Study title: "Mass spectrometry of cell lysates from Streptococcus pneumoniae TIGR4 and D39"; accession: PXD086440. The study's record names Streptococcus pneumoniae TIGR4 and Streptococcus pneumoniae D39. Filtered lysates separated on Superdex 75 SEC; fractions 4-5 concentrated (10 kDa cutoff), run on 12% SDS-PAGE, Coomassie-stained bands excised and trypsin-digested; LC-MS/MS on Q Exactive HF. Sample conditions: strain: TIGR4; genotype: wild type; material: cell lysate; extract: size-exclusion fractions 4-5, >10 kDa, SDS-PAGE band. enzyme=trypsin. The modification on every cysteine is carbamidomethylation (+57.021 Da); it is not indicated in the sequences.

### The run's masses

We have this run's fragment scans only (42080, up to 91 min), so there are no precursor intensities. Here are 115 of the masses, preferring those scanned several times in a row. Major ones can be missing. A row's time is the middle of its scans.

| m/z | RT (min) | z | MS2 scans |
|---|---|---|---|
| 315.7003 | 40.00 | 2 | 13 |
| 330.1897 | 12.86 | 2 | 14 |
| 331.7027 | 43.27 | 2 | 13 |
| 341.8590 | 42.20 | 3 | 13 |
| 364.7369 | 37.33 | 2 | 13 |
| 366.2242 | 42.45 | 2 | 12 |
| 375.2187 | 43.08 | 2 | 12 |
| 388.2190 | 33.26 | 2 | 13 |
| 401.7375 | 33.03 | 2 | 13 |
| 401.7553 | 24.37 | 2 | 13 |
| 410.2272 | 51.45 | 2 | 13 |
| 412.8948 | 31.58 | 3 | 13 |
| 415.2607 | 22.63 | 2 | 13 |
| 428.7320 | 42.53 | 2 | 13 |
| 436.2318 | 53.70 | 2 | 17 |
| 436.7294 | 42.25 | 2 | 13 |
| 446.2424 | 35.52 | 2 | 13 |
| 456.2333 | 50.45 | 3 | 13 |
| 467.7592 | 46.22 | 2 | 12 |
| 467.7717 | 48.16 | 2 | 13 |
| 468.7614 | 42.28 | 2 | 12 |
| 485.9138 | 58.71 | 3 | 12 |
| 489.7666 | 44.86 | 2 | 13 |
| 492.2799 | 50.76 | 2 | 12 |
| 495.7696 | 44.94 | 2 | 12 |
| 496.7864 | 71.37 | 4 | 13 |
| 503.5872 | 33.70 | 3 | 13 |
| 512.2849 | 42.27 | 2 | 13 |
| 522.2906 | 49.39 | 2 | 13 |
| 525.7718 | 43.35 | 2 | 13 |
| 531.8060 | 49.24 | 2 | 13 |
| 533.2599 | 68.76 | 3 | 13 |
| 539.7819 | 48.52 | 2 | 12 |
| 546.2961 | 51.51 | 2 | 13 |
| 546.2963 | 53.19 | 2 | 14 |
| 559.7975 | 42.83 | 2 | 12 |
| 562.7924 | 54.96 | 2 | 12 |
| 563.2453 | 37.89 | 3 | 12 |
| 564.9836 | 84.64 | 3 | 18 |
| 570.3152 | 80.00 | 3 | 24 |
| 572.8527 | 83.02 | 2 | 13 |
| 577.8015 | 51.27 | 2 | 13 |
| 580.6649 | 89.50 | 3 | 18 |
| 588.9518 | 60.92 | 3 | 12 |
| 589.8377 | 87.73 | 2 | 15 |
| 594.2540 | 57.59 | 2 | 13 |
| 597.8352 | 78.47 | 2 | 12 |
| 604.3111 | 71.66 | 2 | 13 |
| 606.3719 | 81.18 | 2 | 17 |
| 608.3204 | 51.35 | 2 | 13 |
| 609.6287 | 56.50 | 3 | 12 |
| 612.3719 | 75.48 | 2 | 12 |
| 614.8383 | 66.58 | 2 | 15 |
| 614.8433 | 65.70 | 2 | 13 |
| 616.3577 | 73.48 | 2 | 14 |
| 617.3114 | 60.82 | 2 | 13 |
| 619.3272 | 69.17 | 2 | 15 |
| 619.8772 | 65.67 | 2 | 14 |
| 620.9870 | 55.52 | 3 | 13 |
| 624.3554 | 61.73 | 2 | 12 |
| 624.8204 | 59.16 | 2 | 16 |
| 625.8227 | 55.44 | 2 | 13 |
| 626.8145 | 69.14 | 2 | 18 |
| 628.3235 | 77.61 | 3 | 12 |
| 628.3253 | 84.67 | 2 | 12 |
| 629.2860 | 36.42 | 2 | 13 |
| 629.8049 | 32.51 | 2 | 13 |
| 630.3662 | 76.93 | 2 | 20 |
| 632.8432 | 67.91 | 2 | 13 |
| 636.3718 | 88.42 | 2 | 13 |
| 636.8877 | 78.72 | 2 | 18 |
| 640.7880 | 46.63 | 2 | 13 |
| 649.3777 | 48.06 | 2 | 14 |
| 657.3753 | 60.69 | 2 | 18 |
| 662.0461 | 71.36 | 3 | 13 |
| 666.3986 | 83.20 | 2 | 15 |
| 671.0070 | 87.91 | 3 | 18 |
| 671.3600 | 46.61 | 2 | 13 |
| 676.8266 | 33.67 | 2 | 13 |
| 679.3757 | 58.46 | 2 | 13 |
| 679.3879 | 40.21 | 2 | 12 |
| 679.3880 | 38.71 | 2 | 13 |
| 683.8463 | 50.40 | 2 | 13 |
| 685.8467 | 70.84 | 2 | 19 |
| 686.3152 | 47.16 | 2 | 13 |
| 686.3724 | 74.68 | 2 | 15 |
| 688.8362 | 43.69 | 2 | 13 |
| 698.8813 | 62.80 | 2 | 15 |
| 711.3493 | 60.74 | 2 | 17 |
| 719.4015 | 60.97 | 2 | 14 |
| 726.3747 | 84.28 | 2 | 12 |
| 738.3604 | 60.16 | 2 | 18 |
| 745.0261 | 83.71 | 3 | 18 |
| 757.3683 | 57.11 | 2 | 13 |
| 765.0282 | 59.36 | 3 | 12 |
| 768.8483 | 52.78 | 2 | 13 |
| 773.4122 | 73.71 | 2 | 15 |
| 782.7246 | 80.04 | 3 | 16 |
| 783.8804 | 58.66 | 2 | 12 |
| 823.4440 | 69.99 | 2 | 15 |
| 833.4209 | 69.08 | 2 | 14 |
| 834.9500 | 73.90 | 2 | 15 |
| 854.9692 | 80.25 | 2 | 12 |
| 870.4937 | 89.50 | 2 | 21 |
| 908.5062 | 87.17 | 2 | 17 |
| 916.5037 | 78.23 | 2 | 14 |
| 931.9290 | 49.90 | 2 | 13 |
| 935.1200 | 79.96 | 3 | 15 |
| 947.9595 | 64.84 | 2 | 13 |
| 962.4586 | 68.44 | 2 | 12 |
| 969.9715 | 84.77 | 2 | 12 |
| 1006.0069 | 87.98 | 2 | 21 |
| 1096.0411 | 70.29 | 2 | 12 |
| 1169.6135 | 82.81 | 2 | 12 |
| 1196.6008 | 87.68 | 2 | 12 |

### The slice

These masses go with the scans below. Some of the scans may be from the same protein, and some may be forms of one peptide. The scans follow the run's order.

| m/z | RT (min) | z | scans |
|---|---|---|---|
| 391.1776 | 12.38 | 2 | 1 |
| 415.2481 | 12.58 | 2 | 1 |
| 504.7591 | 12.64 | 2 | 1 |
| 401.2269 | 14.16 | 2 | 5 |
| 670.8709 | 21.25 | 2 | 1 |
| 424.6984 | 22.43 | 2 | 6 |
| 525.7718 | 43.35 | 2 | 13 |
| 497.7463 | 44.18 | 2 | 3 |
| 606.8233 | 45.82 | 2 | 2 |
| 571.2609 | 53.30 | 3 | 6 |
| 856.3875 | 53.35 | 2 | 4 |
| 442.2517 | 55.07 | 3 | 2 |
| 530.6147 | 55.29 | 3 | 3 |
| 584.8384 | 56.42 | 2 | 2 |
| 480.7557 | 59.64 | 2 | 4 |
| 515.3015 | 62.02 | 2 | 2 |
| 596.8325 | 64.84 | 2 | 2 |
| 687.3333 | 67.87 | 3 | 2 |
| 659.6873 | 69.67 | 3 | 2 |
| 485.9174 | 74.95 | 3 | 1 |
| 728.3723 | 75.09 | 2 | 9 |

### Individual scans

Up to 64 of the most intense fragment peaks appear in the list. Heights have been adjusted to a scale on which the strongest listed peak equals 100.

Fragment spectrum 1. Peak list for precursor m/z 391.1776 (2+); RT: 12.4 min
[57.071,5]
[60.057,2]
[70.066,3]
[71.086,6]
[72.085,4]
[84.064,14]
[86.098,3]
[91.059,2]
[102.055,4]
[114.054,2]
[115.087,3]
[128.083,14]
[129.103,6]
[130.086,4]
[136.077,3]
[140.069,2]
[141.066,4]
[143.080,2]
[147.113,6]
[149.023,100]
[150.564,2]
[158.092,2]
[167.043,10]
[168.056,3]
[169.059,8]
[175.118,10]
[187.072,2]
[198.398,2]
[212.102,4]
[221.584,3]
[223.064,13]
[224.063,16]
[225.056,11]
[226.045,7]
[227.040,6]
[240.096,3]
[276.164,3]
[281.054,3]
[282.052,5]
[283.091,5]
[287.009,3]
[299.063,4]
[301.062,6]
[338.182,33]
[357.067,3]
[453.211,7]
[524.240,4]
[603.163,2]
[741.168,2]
Peaks accounted for: y1 at 175.118, y2 at 338.182, y3 at 453.211, y4 at 524.240, b2 at 187.072, y1-17 at 158.092, b2-18 at 169.059, b3-18 at 240.096, a1 at 102.055, Y immonium at 136.077
Assignment: EGAADYR
Probability: 99%
Source protein: Aspartyl/glutamyl-tRNA(Asn/Gln) amidotransferase subunit B (gatB, Q04M42)

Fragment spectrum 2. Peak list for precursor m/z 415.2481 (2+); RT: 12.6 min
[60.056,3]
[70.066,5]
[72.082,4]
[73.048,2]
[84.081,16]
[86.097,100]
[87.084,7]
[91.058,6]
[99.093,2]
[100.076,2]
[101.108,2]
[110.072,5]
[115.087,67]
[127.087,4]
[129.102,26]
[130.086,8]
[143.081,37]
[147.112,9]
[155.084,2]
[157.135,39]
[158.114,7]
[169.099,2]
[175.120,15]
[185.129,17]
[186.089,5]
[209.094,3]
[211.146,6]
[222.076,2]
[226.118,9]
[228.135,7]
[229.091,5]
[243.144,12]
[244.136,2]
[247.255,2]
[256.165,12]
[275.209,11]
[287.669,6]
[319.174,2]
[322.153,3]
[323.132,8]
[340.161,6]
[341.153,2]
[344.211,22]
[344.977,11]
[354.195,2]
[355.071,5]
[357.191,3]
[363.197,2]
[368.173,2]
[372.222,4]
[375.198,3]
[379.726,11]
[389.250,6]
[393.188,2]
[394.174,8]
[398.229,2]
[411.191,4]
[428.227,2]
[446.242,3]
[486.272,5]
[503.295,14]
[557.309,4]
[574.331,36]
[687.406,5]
Peaks accounted for: y1 at 147.112, y2 at 275.209, y3 at 389.250, y4 at 503.295, y5 at 574.331, y5^2 at 287.669, y6 at 687.406, y6^2 at 344.211, y7^2 at 379.726, b2 at 143.081, b3 at 256.165, y1-18 at 129.102, y1-17 at 130.086, y3-17 at 372.222, y4-17 at 486.272, y5-17 at 557.309, a2 at 115.087, internal-AL-28 at 157.135, internal-AL at 185.129, internal-AN at 186.089, internal-NN at 229.091, internal-NK at 243.144, internal-NNK at 357.191, internal-ANNK at 428.227, K-17 immonium at 84.081, L/I immonium at 86.097, K immonium at 101.108
Assignment: AALANNKK
Probability: 99%
Source protein: UPF0154 protein SPD_1662 (SPD_1662, Q04IS6)

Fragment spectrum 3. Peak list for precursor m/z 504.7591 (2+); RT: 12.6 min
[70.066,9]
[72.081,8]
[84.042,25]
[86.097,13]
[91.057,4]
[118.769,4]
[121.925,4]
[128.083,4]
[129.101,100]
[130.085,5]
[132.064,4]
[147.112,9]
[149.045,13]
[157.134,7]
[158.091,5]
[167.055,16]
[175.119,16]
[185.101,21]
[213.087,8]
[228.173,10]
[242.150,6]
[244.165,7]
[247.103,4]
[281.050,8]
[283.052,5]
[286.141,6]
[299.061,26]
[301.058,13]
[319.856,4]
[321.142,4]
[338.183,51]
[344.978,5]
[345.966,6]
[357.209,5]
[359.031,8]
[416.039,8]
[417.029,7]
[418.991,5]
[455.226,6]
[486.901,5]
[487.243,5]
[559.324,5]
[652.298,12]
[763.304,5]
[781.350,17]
Peaks accounted for: y1 at 175.119, y2 at 338.183, y6 at 652.298, y7 at 781.350, y8^2 at 455.226, b2 at 228.173, b3 at 357.209, y1-17 at 158.091, V immonium at 72.081
Assignment: VKEGAADYR
Probability: 98%
Source protein: Aspartyl/glutamyl-tRNA(Asn/Gln) amidotransferase subunit B (gatB, Q04M42)

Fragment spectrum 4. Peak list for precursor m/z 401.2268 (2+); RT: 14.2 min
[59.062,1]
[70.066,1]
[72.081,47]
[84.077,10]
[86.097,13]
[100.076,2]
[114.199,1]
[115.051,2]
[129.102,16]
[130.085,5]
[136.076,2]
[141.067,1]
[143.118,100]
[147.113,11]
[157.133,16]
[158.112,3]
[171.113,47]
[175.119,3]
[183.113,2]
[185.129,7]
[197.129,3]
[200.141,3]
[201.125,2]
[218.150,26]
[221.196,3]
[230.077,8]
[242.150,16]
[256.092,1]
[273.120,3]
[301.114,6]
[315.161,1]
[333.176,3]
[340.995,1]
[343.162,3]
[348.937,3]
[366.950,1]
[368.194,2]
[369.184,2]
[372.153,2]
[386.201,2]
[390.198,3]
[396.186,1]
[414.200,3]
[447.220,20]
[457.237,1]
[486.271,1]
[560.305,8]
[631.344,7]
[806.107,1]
Peaks accounted for: y1 at 147.113, y2 at 218.150, y3 at 333.176, y4 at 390.198, y5 at 447.220, y6 at 560.305, y7 at 631.344, b2 at 171.113, b3 at 242.150, y1-18 at 129.102, y1-17 at 130.085, y2-18 at 200.141, y2-17 at 201.125, a2 at 143.118, internal-GG at 115.051, internal-AL-28 at 157.133, internal-AL at 185.129, internal-GGD at 230.077, internal-GGDA at 301.114, internal-LGGD at 343.162, V immonium at 72.081, L/I immonium at 86.097
Assignment: AVALGGDAK
Probability: 99%
Source protein: Aspartyl/glutamyl-tRNA(Asn/Gln) amidotransferase subunit B (gatB, Q04M42)

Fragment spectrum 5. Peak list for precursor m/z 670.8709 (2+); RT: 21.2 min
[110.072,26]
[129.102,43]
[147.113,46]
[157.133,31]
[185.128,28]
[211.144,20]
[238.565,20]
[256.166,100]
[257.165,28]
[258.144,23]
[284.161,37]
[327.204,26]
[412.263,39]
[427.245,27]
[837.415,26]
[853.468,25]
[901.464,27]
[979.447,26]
Peaks accounted for: y1 at 147.113, y3 at 412.263, y7 at 901.464, b3 at 256.166, b4 at 327.204, y1-18 at 129.102, internal-AL-28 at 157.133, internal-AL at 185.128, H immonium at 110.072
Assignment: AALALNM(ox)DIHKK
Probability: 45%
Runners-up: AALALNM(ox)DLHKK, 45%
Source protein: Aspartyl/glutamyl-tRNA(Asn/Gln) amidotransferase subunit B (gatB, Q04M42)

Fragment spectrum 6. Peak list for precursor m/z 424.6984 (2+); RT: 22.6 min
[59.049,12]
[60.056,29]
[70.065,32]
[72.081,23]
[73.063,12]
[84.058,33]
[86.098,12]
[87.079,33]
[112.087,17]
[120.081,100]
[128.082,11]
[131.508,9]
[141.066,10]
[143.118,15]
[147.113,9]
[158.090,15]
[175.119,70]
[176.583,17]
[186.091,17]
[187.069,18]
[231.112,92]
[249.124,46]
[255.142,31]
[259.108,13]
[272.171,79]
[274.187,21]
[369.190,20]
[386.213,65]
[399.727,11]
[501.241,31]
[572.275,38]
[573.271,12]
Peaks accounted for: y1 at 175.119, y2 at 272.171, y3 at 386.213, y4 at 501.241, y5 at 572.275, y1-17 at 158.090, y2-17 at 255.142, y3-17 at 369.190, b2-18 at 259.108, a2 at 249.124, internal-AD at 187.069, P immonium at 70.065, R-17 immonium at 112.087, F immonium at 120.081
Assignment: EFADNPR
Probability: 99%
Source protein: UPF0154 protein SPD_1662 (SPD_1662, Q04IS6)

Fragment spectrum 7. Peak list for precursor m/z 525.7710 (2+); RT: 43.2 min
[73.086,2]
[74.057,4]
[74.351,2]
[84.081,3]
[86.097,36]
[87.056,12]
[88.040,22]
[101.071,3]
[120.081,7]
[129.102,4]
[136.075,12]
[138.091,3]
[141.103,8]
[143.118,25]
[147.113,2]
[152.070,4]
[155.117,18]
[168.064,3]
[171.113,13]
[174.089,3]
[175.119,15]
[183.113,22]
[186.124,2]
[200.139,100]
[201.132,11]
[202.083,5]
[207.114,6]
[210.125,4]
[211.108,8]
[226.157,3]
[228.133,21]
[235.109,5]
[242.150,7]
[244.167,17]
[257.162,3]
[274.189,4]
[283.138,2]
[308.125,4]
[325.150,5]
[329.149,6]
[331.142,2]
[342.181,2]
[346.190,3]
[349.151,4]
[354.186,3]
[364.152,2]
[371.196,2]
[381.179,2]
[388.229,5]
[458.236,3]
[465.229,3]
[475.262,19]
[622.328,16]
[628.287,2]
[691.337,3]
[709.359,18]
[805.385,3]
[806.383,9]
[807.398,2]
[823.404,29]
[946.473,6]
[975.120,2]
Peaks accounted for: y1 at 175.119, y2 at 274.189, y3 at 388.229, y4 at 475.262, y5 at 622.328, y6 at 709.359, y7 at 823.404, b2 at 228.133, b3 at 342.181, y2-17 at 257.162, y4-17 at 458.236, y7-18 at 805.385, y7-17 at 806.383, b2-18 at 210.125, b2-17 at 211.108, b3-17 at 325.150, a1 at 87.056, a2 at 200.139, internal-NS-28 at 174.089, internal-NS at 202.083, internal-SF-28 at 207.114, internal-SF at 235.109, internal-NSF-18 at 331.142, internal-NSF at 349.151, L/I immonium at 86.097, F immonium at 120.081
Assignment: NLNSFSNVR
Probability: 99%
Source protein: Aspartyl/glutamyl-tRNA(Asn/Gln) amidotransferase subunit B (gatB, Q04M42)

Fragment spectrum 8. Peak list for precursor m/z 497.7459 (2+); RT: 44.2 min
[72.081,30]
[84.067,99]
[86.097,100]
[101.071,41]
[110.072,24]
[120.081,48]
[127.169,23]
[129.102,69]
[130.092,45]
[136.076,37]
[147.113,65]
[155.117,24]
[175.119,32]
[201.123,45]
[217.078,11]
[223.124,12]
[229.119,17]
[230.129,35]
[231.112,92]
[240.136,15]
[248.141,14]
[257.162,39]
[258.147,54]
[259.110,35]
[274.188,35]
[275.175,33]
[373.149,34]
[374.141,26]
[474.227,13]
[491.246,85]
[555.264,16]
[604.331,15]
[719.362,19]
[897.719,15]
Peaks accounted for: y1 at 147.113, y2 at 275.175, y4 at 491.246, y5 at 604.331, y6 at 719.362, y1-18 at 129.102, y2-18 at 257.162, y2-17 at 258.147, b2-17 at 259.110, b3-18 at 373.149, a1 at 101.071, a2 at 248.141, internal-IS at 201.123, internal-DI at 229.119, L/I immonium at 86.097, F immonium at 120.081
Assignment: QFDISEQK
Probability: 95%
Source protein: Capsular polysaccharide biosynthesis protein Cps4F (cps4F, A0A0H2UNL7)

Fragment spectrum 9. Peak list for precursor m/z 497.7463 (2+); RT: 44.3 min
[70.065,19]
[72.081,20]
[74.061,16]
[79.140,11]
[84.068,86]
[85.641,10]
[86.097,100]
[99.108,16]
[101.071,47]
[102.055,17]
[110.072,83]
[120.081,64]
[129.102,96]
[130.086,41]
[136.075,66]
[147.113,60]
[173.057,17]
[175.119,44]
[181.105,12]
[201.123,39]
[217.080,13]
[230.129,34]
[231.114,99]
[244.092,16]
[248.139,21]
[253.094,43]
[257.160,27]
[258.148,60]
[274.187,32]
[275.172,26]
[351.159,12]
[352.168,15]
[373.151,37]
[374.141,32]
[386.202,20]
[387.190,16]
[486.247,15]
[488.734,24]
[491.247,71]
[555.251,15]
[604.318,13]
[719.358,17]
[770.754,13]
Same precursor as scan 8 and at about the same time. Recurring here: that scan's y1, y2, y4 and y6.
Peaks accounted for: y1 at 147.113, y2 at 275.172, y4 at 491.247, y6 at 719.358, y1-18 at 129.102, y1-17 at 130.086, y2-18 at 257.160, y2-17 at 258.148, y3-18 at 386.202, y3-17 at 387.190, b3-18 at 373.151, a1 at 101.071, a2 at 248.139, internal-IS at 201.123, internal-SE at 217.080, L/I immonium at 86.097, E immonium at 102.055, F immonium at 120.081
Assignment: QFDISEQK
Probability: 95%
Source protein: Capsular polysaccharide biosynthesis protein Cps4F (cps4F, A0A0H2UNL7)

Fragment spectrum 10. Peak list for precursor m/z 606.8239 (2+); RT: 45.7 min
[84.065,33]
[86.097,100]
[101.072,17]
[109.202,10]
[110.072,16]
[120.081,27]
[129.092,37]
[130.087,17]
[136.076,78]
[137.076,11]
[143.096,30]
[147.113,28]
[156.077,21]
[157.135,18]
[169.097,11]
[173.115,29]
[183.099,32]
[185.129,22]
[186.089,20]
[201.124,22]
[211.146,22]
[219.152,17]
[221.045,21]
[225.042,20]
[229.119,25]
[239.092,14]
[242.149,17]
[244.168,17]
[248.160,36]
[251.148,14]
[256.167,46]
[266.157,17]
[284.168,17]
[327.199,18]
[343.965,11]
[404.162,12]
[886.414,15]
Peaks accounted for: y1 at 147.113, y2 at 284.168, b3 at 256.167, b4 at 327.199, y1-17 at 130.087, L/I immonium at 86.097, H immonium at 110.072
Assignment: AALALNM(ox)DIHK
Probability: 45%
Runners-up: AALALNM(ox)DLHK, 45%
Source protein: Aspartyl/glutamyl-tRNA(Asn/Gln) amidotransferase subunit B (gatB, Q04M42)

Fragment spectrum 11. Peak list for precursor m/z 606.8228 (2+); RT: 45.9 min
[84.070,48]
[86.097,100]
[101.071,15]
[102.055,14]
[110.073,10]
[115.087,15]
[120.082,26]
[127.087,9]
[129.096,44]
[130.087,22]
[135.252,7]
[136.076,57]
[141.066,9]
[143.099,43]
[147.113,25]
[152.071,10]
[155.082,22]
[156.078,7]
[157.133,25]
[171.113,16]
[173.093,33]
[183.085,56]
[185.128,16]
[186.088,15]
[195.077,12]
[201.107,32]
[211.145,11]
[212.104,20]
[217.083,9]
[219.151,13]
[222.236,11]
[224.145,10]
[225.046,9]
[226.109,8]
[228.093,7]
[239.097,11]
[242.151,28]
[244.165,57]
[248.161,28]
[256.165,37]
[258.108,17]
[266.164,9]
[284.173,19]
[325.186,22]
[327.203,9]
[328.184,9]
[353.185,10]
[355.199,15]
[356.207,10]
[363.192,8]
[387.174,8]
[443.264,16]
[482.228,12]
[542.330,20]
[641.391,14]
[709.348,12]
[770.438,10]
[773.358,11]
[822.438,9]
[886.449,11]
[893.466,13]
Peaks accounted for: y1 at 147.113, y2 at 284.173, y6 at 773.358, y7 at 886.449, b3 at 256.165, b4 at 327.203, y1-17 at 130.087, a2 at 115.087, L/I immonium at 86.097, H immonium at 110.073
Assignment: AALALNM(ox)DIHK
Probability: 50%
Runners-up: AALALNM(ox)DLHK, 50%
Source protein: Aspartyl/glutamyl-tRNA(Asn/Gln) amidotransferase subunit B (gatB, Q04M42)

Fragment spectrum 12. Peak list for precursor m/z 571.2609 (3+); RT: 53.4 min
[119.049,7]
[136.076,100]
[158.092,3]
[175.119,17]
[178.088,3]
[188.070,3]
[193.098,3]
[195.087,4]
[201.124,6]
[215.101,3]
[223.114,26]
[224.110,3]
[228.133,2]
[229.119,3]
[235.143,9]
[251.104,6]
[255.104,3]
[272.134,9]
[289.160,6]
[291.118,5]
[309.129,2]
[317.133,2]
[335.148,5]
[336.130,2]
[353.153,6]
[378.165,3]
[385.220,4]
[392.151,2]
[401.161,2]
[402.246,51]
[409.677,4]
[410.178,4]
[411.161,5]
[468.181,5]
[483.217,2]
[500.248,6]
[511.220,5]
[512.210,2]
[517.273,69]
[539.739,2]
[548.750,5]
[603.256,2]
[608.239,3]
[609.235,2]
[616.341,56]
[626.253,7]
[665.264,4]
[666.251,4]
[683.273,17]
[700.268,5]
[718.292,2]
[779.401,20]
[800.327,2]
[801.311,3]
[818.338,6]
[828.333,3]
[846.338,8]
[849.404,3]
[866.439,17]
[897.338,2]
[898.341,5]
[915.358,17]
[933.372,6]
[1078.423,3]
Peaks accounted for: y1 at 175.119, y2 at 289.160, y3 at 402.246, y4 at 517.273, y5 at 616.341, y6 at 779.401, y7 at 866.439, b3 at 353.153, b4 at 410.178, b5 at 511.220, b6 at 626.253, b7 at 683.273, b8 at 846.338, b9 at 933.372, y1-17 at 158.092, y2-17 at 272.134, y3-17 at 385.220, y4-17 at 500.248, y7-17 at 849.404, b3-18 at 335.148, b3-17 at 336.130, b6-18 at 608.239, b7-18 at 665.264, b7-17 at 666.251, b8-18 at 828.333, b9-18 at 915.358, b10-18 at 1078.423, a8 at 818.338, internal-HG at 195.087, internal-DL-28 at 201.124, internal-VD at 215.101, internal-LN at 228.133, internal-DL at 229.119, internal-YS at 251.104, internal-YVD at 378.165, internal-HGTD at 411.161, Y immonium at 136.076
Assignment: NTHGTDGYSYVDLNR
Probability: 99%
Source protein: Aspartyl/glutamyl-tRNA(Asn/Gln) amidotransferase subunit B (gatB, Q04M42)

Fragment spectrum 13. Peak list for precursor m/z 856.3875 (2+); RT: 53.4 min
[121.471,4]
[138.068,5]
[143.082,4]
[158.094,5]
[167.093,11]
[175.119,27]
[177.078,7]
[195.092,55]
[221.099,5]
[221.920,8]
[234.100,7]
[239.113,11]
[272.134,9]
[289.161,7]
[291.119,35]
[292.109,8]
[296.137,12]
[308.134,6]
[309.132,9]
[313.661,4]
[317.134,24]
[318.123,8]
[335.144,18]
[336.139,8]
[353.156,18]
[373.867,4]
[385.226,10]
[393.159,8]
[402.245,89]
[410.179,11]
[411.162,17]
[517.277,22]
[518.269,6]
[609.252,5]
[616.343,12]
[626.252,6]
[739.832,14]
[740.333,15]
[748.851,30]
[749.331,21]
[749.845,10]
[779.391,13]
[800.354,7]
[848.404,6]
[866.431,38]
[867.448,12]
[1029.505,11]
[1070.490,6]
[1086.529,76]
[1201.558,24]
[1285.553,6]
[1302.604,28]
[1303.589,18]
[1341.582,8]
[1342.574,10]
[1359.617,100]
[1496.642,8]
Same neutral mass as scan 12, in a different charge state and at about the same time. The peaks in common include that scan's b6, y1, y2, y3, y4, y5, y6 and y7.
Peaks accounted for: y1 at 175.119, y2 at 289.161, y3 at 402.245, y4 at 517.277, y5 at 616.343, y6 at 779.391, y7 at 866.431, y8 at 1029.505, y9 at 1086.529, y10 at 1201.558, y11 at 1302.604, y12 at 1359.617, y13^2 at 748.851, b3 at 353.156, b4 at 410.179, b6 at 626.252, y1-17 at 158.094, y2-17 at 272.134, y3-17 at 385.226, y11-17 at 1285.553, y12-18 at 1341.582, y12-17 at 1342.574, y13-18^2 at 739.832, y13-17^2 at 740.333, b3-18 at 335.144, b4-17 at 393.159, internal-TH at 239.113, internal-THG at 296.137, internal-HGTD at 411.162
Assignment: NTHGTDGYSYVDLNR
Probability: 99%
Source protein: Aspartyl/glutamyl-tRNA(Asn/Gln) amidotransferase subunit B (gatB, Q04M42)

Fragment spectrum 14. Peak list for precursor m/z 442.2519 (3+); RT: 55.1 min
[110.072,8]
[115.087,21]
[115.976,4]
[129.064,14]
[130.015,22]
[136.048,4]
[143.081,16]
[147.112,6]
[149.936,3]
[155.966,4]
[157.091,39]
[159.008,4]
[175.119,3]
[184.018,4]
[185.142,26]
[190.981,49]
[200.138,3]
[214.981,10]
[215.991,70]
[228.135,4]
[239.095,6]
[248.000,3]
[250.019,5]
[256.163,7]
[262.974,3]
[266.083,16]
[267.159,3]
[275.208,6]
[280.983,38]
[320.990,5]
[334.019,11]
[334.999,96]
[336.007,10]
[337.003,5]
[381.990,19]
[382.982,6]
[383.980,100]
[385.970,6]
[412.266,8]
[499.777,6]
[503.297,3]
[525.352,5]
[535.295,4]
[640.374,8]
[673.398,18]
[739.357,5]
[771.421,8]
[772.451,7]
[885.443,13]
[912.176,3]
Peaks accounted for: y1 at 147.112, y2 at 275.208, y3 at 412.266, y4 at 525.352, y5 at 640.374, y6 at 771.421, y8^2 at 499.777, y9^2 at 535.295, b2 at 143.081, b3 at 256.163, a2 at 115.087, H immonium at 110.072
Assignment: AALALNMDIHKK
Probability: 50%
Runners-up: AALALNMDLHKK, 50%
Source protein: Aspartyl/glutamyl-tRNA(Asn/Gln) amidotransferase subunit B (gatB, Q04M42)

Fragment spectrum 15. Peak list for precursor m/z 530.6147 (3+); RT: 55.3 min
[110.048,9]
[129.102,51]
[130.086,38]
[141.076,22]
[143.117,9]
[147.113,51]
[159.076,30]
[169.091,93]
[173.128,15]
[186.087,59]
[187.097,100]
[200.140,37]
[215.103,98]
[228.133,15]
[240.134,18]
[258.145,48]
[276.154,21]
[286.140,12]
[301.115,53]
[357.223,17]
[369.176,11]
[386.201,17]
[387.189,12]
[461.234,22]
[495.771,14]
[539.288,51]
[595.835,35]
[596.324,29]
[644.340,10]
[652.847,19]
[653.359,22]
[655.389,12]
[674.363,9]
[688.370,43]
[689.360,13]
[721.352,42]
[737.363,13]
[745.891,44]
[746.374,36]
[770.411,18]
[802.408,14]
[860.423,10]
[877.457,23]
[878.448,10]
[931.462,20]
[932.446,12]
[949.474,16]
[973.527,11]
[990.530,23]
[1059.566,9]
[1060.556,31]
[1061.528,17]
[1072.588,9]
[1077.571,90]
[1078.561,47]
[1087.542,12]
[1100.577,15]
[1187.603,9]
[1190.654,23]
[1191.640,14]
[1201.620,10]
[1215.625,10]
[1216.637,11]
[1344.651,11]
Peaks accounted for: y1 at 147.113, y2 at 276.154, y4 at 461.234, y6 at 721.352, y7 at 877.457, y8 at 990.530, y8^2 at 495.771, y9 at 1077.571, y9^2 at 539.288, y10 at 1190.654, y10^2 at 595.835, y11^2 at 652.847, y12^2 at 688.370, y13^2 at 745.891, b2 at 215.103, b3 at 286.140, y1-18 at 129.102, y1-17 at 130.086, y3-18 at 386.201, y3-17 at 387.189, y7-17 at 860.423, y9-18 at 1059.566, y9-17 at 1060.556, y11-17^2 at 644.340, y13-17^2 at 737.363, a3 at 258.145, internal-AN at 186.087, internal-NI-28 at 200.140, internal-NI at 228.133, internal-DAN at 301.115, internal-SLR at 357.223
Assignment: VDANISLRPYGQEK
Probability: 99%
Source protein: Aspartyl/glutamyl-tRNA(Asn/Gln) amidotransferase subunit B (gatB, Q04M42)

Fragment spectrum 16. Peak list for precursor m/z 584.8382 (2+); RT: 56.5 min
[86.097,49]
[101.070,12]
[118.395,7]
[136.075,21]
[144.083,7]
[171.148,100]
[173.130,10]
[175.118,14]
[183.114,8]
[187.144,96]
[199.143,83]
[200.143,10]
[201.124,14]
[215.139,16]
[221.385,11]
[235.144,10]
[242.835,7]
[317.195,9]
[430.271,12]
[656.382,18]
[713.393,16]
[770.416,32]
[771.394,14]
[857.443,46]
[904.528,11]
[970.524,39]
Peaks accounted for: y1 at 175.118, y3 at 317.195, y4 at 430.271, y6 at 656.382, y7 at 713.393, y8 at 770.416, y9 at 857.443, y10 at 970.524, b2 at 199.143, a2 at 171.148, internal-LS-28 at 173.130, internal-LS at 201.124, L/I immonium at 86.097
Assignment: VVLSGGPELAAR
Probability: 99%
Source protein: FeS assembly ATPase SufC (sufC, A0A0H2ZRV3)

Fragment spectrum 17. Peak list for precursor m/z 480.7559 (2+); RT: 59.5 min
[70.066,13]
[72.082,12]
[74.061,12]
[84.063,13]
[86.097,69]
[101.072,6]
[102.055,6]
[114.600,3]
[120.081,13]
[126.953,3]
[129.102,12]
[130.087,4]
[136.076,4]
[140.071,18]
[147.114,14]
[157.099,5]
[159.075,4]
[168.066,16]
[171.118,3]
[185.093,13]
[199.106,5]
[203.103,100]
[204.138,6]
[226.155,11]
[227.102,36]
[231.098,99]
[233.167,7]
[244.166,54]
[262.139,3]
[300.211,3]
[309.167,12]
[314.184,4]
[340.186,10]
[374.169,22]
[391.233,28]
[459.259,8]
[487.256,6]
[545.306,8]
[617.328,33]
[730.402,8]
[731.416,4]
Peaks accounted for: y1 at 147.114, y2 at 244.166, y3 at 391.233, y5 at 617.328, y5^2 at 309.167, y6 at 730.402, b2 at 231.098, y1-18 at 129.102, y1-17 at 130.087, y2-18 at 226.155, a1 at 74.061, a2 at 203.103, internal-PE-28 at 199.106, internal-PE at 227.102, internal-ELP at 340.186, internal-PEF at 374.169, internal-LPEF at 487.256, P immonium at 70.066, L/I immonium at 86.097, E immonium at 102.055, F immonium at 120.081
Assignment: TELPEFPK
Probability: 99%
Source protein: Aspartyl/glutamyl-tRNA(Asn/Gln) amidotransferase subunit B (gatB, Q04M42)

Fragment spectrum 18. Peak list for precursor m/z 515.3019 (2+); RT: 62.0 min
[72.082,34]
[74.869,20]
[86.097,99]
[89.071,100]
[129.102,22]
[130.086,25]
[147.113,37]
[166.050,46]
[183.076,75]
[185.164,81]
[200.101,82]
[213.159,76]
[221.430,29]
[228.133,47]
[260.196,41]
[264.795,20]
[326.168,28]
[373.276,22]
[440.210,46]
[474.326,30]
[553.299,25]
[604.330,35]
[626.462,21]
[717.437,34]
Peaks accounted for: y1 at 147.113, y2 at 260.196, y3 at 373.276, y4 at 474.326, b2 at 200.101, y1-18 at 129.102, y1-17 at 130.086, b2-17 at 183.076, L/I immonium at 86.097
Assignment: AQNLETILK
Probability: 99%
Source protein: Capsular polysaccharide biosynthesis protein Cps4F (cps4F, A0A0H2UNL7)

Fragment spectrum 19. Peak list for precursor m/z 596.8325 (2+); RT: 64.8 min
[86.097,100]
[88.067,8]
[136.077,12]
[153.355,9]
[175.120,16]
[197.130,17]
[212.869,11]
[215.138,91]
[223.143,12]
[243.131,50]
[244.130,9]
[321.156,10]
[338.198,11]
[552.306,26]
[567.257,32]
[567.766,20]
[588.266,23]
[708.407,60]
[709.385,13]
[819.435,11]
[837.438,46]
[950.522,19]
Peaks accounted for: y1 at 175.120, y4 at 552.306, y6 at 708.407, y7 at 837.438, y8 at 950.522, b2 at 243.131, y2-17 at 321.156, y7-18 at 819.435, b3-18 at 338.198, a2 at 215.138, L/I immonium at 86.097, Y immonium at 136.077
Assignment: EIIEGVTIYR
Probability: 99%
Source protein: Capsular polysaccharide biosynthesis protein Cps4F (cps4F, A0A0H2UNL7)

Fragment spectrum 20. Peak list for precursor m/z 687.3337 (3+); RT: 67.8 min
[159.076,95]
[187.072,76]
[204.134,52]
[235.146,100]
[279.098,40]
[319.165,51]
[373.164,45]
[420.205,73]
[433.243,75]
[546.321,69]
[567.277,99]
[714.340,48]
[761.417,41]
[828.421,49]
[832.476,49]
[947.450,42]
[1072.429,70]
Peaks accounted for: y4 at 433.243, y5 at 546.321, y7 at 761.417, a2 at 235.146
Assignment: YVSDLGLSDYDASQLTANK
Probability: 60%
Source protein: Aspartyl/glutamyl-tRNA(Asn/Gln) amidotransferase subunit B (gatB, Q04M42), if the peptide is right

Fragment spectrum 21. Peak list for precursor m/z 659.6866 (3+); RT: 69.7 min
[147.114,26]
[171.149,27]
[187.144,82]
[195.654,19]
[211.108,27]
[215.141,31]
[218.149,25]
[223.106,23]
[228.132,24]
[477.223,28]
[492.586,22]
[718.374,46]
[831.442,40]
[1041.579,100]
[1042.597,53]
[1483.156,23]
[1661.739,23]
Peaks accounted for: y1 at 147.114, y2 at 218.149, y5 at 477.223, y8 at 718.374, y9 at 831.442, y11 at 1041.579, b2 at 228.132, b2-17 at 211.108
Assignment: VQSYMAAGKPIIGAISGDAK
Probability: 90%
Source protein: Capsular polysaccharide biosynthesis protein Cps4F (cps4F, A0A0H2UNL7)

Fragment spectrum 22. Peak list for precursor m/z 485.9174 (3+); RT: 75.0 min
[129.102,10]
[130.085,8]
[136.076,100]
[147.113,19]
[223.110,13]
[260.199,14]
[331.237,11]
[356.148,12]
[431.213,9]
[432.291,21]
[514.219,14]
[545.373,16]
Peaks accounted for: y1 at 147.113, y2 at 260.199, y3 at 331.237, y4 at 432.291, y5 at 545.373, b5 at 514.219, y1-18 at 129.102, y1-17 at 130.085, internal-PEE at 356.148, Y immonium at 136.076
Assignment: SPEEAYAYLTALK
Probability: 90%
Source protein: Aspartyl/glutamyl-tRNA(Asn/Gln) amidotransferase subunit B (gatB, Q04M42)

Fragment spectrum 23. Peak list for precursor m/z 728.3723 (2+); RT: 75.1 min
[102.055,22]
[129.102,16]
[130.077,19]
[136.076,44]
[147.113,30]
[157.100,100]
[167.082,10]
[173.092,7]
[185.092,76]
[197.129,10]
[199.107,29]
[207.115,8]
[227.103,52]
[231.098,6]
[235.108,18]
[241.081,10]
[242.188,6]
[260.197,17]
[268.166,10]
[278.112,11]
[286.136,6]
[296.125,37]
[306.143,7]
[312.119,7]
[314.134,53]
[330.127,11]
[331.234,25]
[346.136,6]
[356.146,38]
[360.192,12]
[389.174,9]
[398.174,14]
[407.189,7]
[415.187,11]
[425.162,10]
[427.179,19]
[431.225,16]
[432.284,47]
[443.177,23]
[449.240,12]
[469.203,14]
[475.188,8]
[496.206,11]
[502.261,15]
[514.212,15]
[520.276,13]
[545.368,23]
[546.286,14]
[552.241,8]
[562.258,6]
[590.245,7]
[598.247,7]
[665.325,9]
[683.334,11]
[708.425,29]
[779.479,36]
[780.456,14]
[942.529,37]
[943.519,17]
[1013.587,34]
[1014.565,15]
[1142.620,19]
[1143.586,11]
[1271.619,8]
The same neutral mass as scan 22, in a different charge state and at about the same time. Shared peaks include scan 22's b5, y1, y2, y3, y4 and y5.
Peaks accounted for: y1 at 147.113, y2 at 260.197, y3 at 331.234, y4 at 432.284, y5 at 545.368, y6 at 708.425, y7 at 779.479, y8 at 942.529, y10 at 1142.620, b2 at 185.092, b3 at 314.134, b4 at 443.177, b5 at 514.212, y1-18 at 129.102, y2-18 at 242.188, b2-18 at 167.082, b3-18 at 296.125, b4-18 at 425.162, b5-18 at 496.206, a3 at 286.136, internal-TA at 173.092, internal-PE-28 at 199.107, internal-AY-28 at 207.115, internal-PE at 227.103, internal-AY at 235.108, internal-AYA at 306.143, internal-PEE at 356.146, internal-YAY at 398.174, internal-PEEA at 427.179, internal-AYLT at 449.240, internal-PEEAY at 590.245, E immonium at 102.055, Y immonium at 136.076
Assignment: SPEEAYAYLTALK
Probability: 99%
Source protein: Aspartyl/glutamyl-tRNA(Asn/Gln) amidotransferase subunit B (gatB, Q04M42)

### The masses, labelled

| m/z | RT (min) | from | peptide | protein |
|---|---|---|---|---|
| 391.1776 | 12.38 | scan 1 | EGAADYR | gatB |
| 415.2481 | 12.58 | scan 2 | AALANNKK | SPD_1662 |
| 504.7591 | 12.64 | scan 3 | VKEGAADYR | gatB |
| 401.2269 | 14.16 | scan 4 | AVALGGDAK | gatB |
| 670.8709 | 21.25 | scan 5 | AALALNM(ox)DIHKK (I or L uncertain) | gatB |
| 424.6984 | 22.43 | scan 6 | EFADNPR | SPD_1662 |
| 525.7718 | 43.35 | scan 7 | NLNSFSNVR | gatB |
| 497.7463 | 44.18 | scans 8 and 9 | QFDISEQK | cps4F |
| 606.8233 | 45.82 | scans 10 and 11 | AALALNM(ox)DIHK (I or L uncertain) | gatB |
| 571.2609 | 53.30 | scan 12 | NTHGTDGYSYVDLNR | gatB |
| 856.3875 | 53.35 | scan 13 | NTHGTDGYSYVDLNR | gatB |
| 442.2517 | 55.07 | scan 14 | AALALNMDIHKK (I or L uncertain) | gatB |
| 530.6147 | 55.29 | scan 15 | VDANISLRPYGQEK | gatB |
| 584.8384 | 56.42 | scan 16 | VVLSGGPELAAR | sufC |
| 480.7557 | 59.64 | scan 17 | TELPEFPK | gatB |
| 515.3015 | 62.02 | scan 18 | AQNLETILK | cps4F |
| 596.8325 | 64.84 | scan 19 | EIIEGVTIYR | cps4F |
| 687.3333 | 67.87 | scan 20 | YVSDLGLSDYDASQLTANK (uncertain) | gatB, if the peptide is right |
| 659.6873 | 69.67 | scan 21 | VQSYMAAGKPIIGAISGDAK | cps4F |
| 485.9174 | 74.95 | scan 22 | SPEEAYAYLTALK | gatB |
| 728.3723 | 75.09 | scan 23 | SPEEAYAYLTALK | gatB |

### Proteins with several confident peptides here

- Scans 1, 3, 4, 5, 7, 10, 11, 12, 13, 14, 15, 17, 22 and 23: 10 peptides of Aspartyl/glutamyl-tRNA(Asn/Gln) amidotransferase subunit B (gatB, Q04M42). These scans cover residues 62-73, 131-145, 161-173, 193-206, 215-223, 262-270, 292-299 and 332-340 of its 480 residues. Scan 20 may belong here too.
- Scans 2 and 6: 2 peptides of UPF0154 protein SPD_1662 (SPD_1662, Q04IS6). These scans cover residues 32-38 and 73-80 of its 82 residues.
- Scans 8, 9, 18, 19 and 21: 4 peptides of Capsular polysaccharide biosynthesis protein Cps4F (cps4F, A0A0H2UNL7). These scans cover residues 57-66, 190-197, 232-240 and 320-339 of its 409 residues.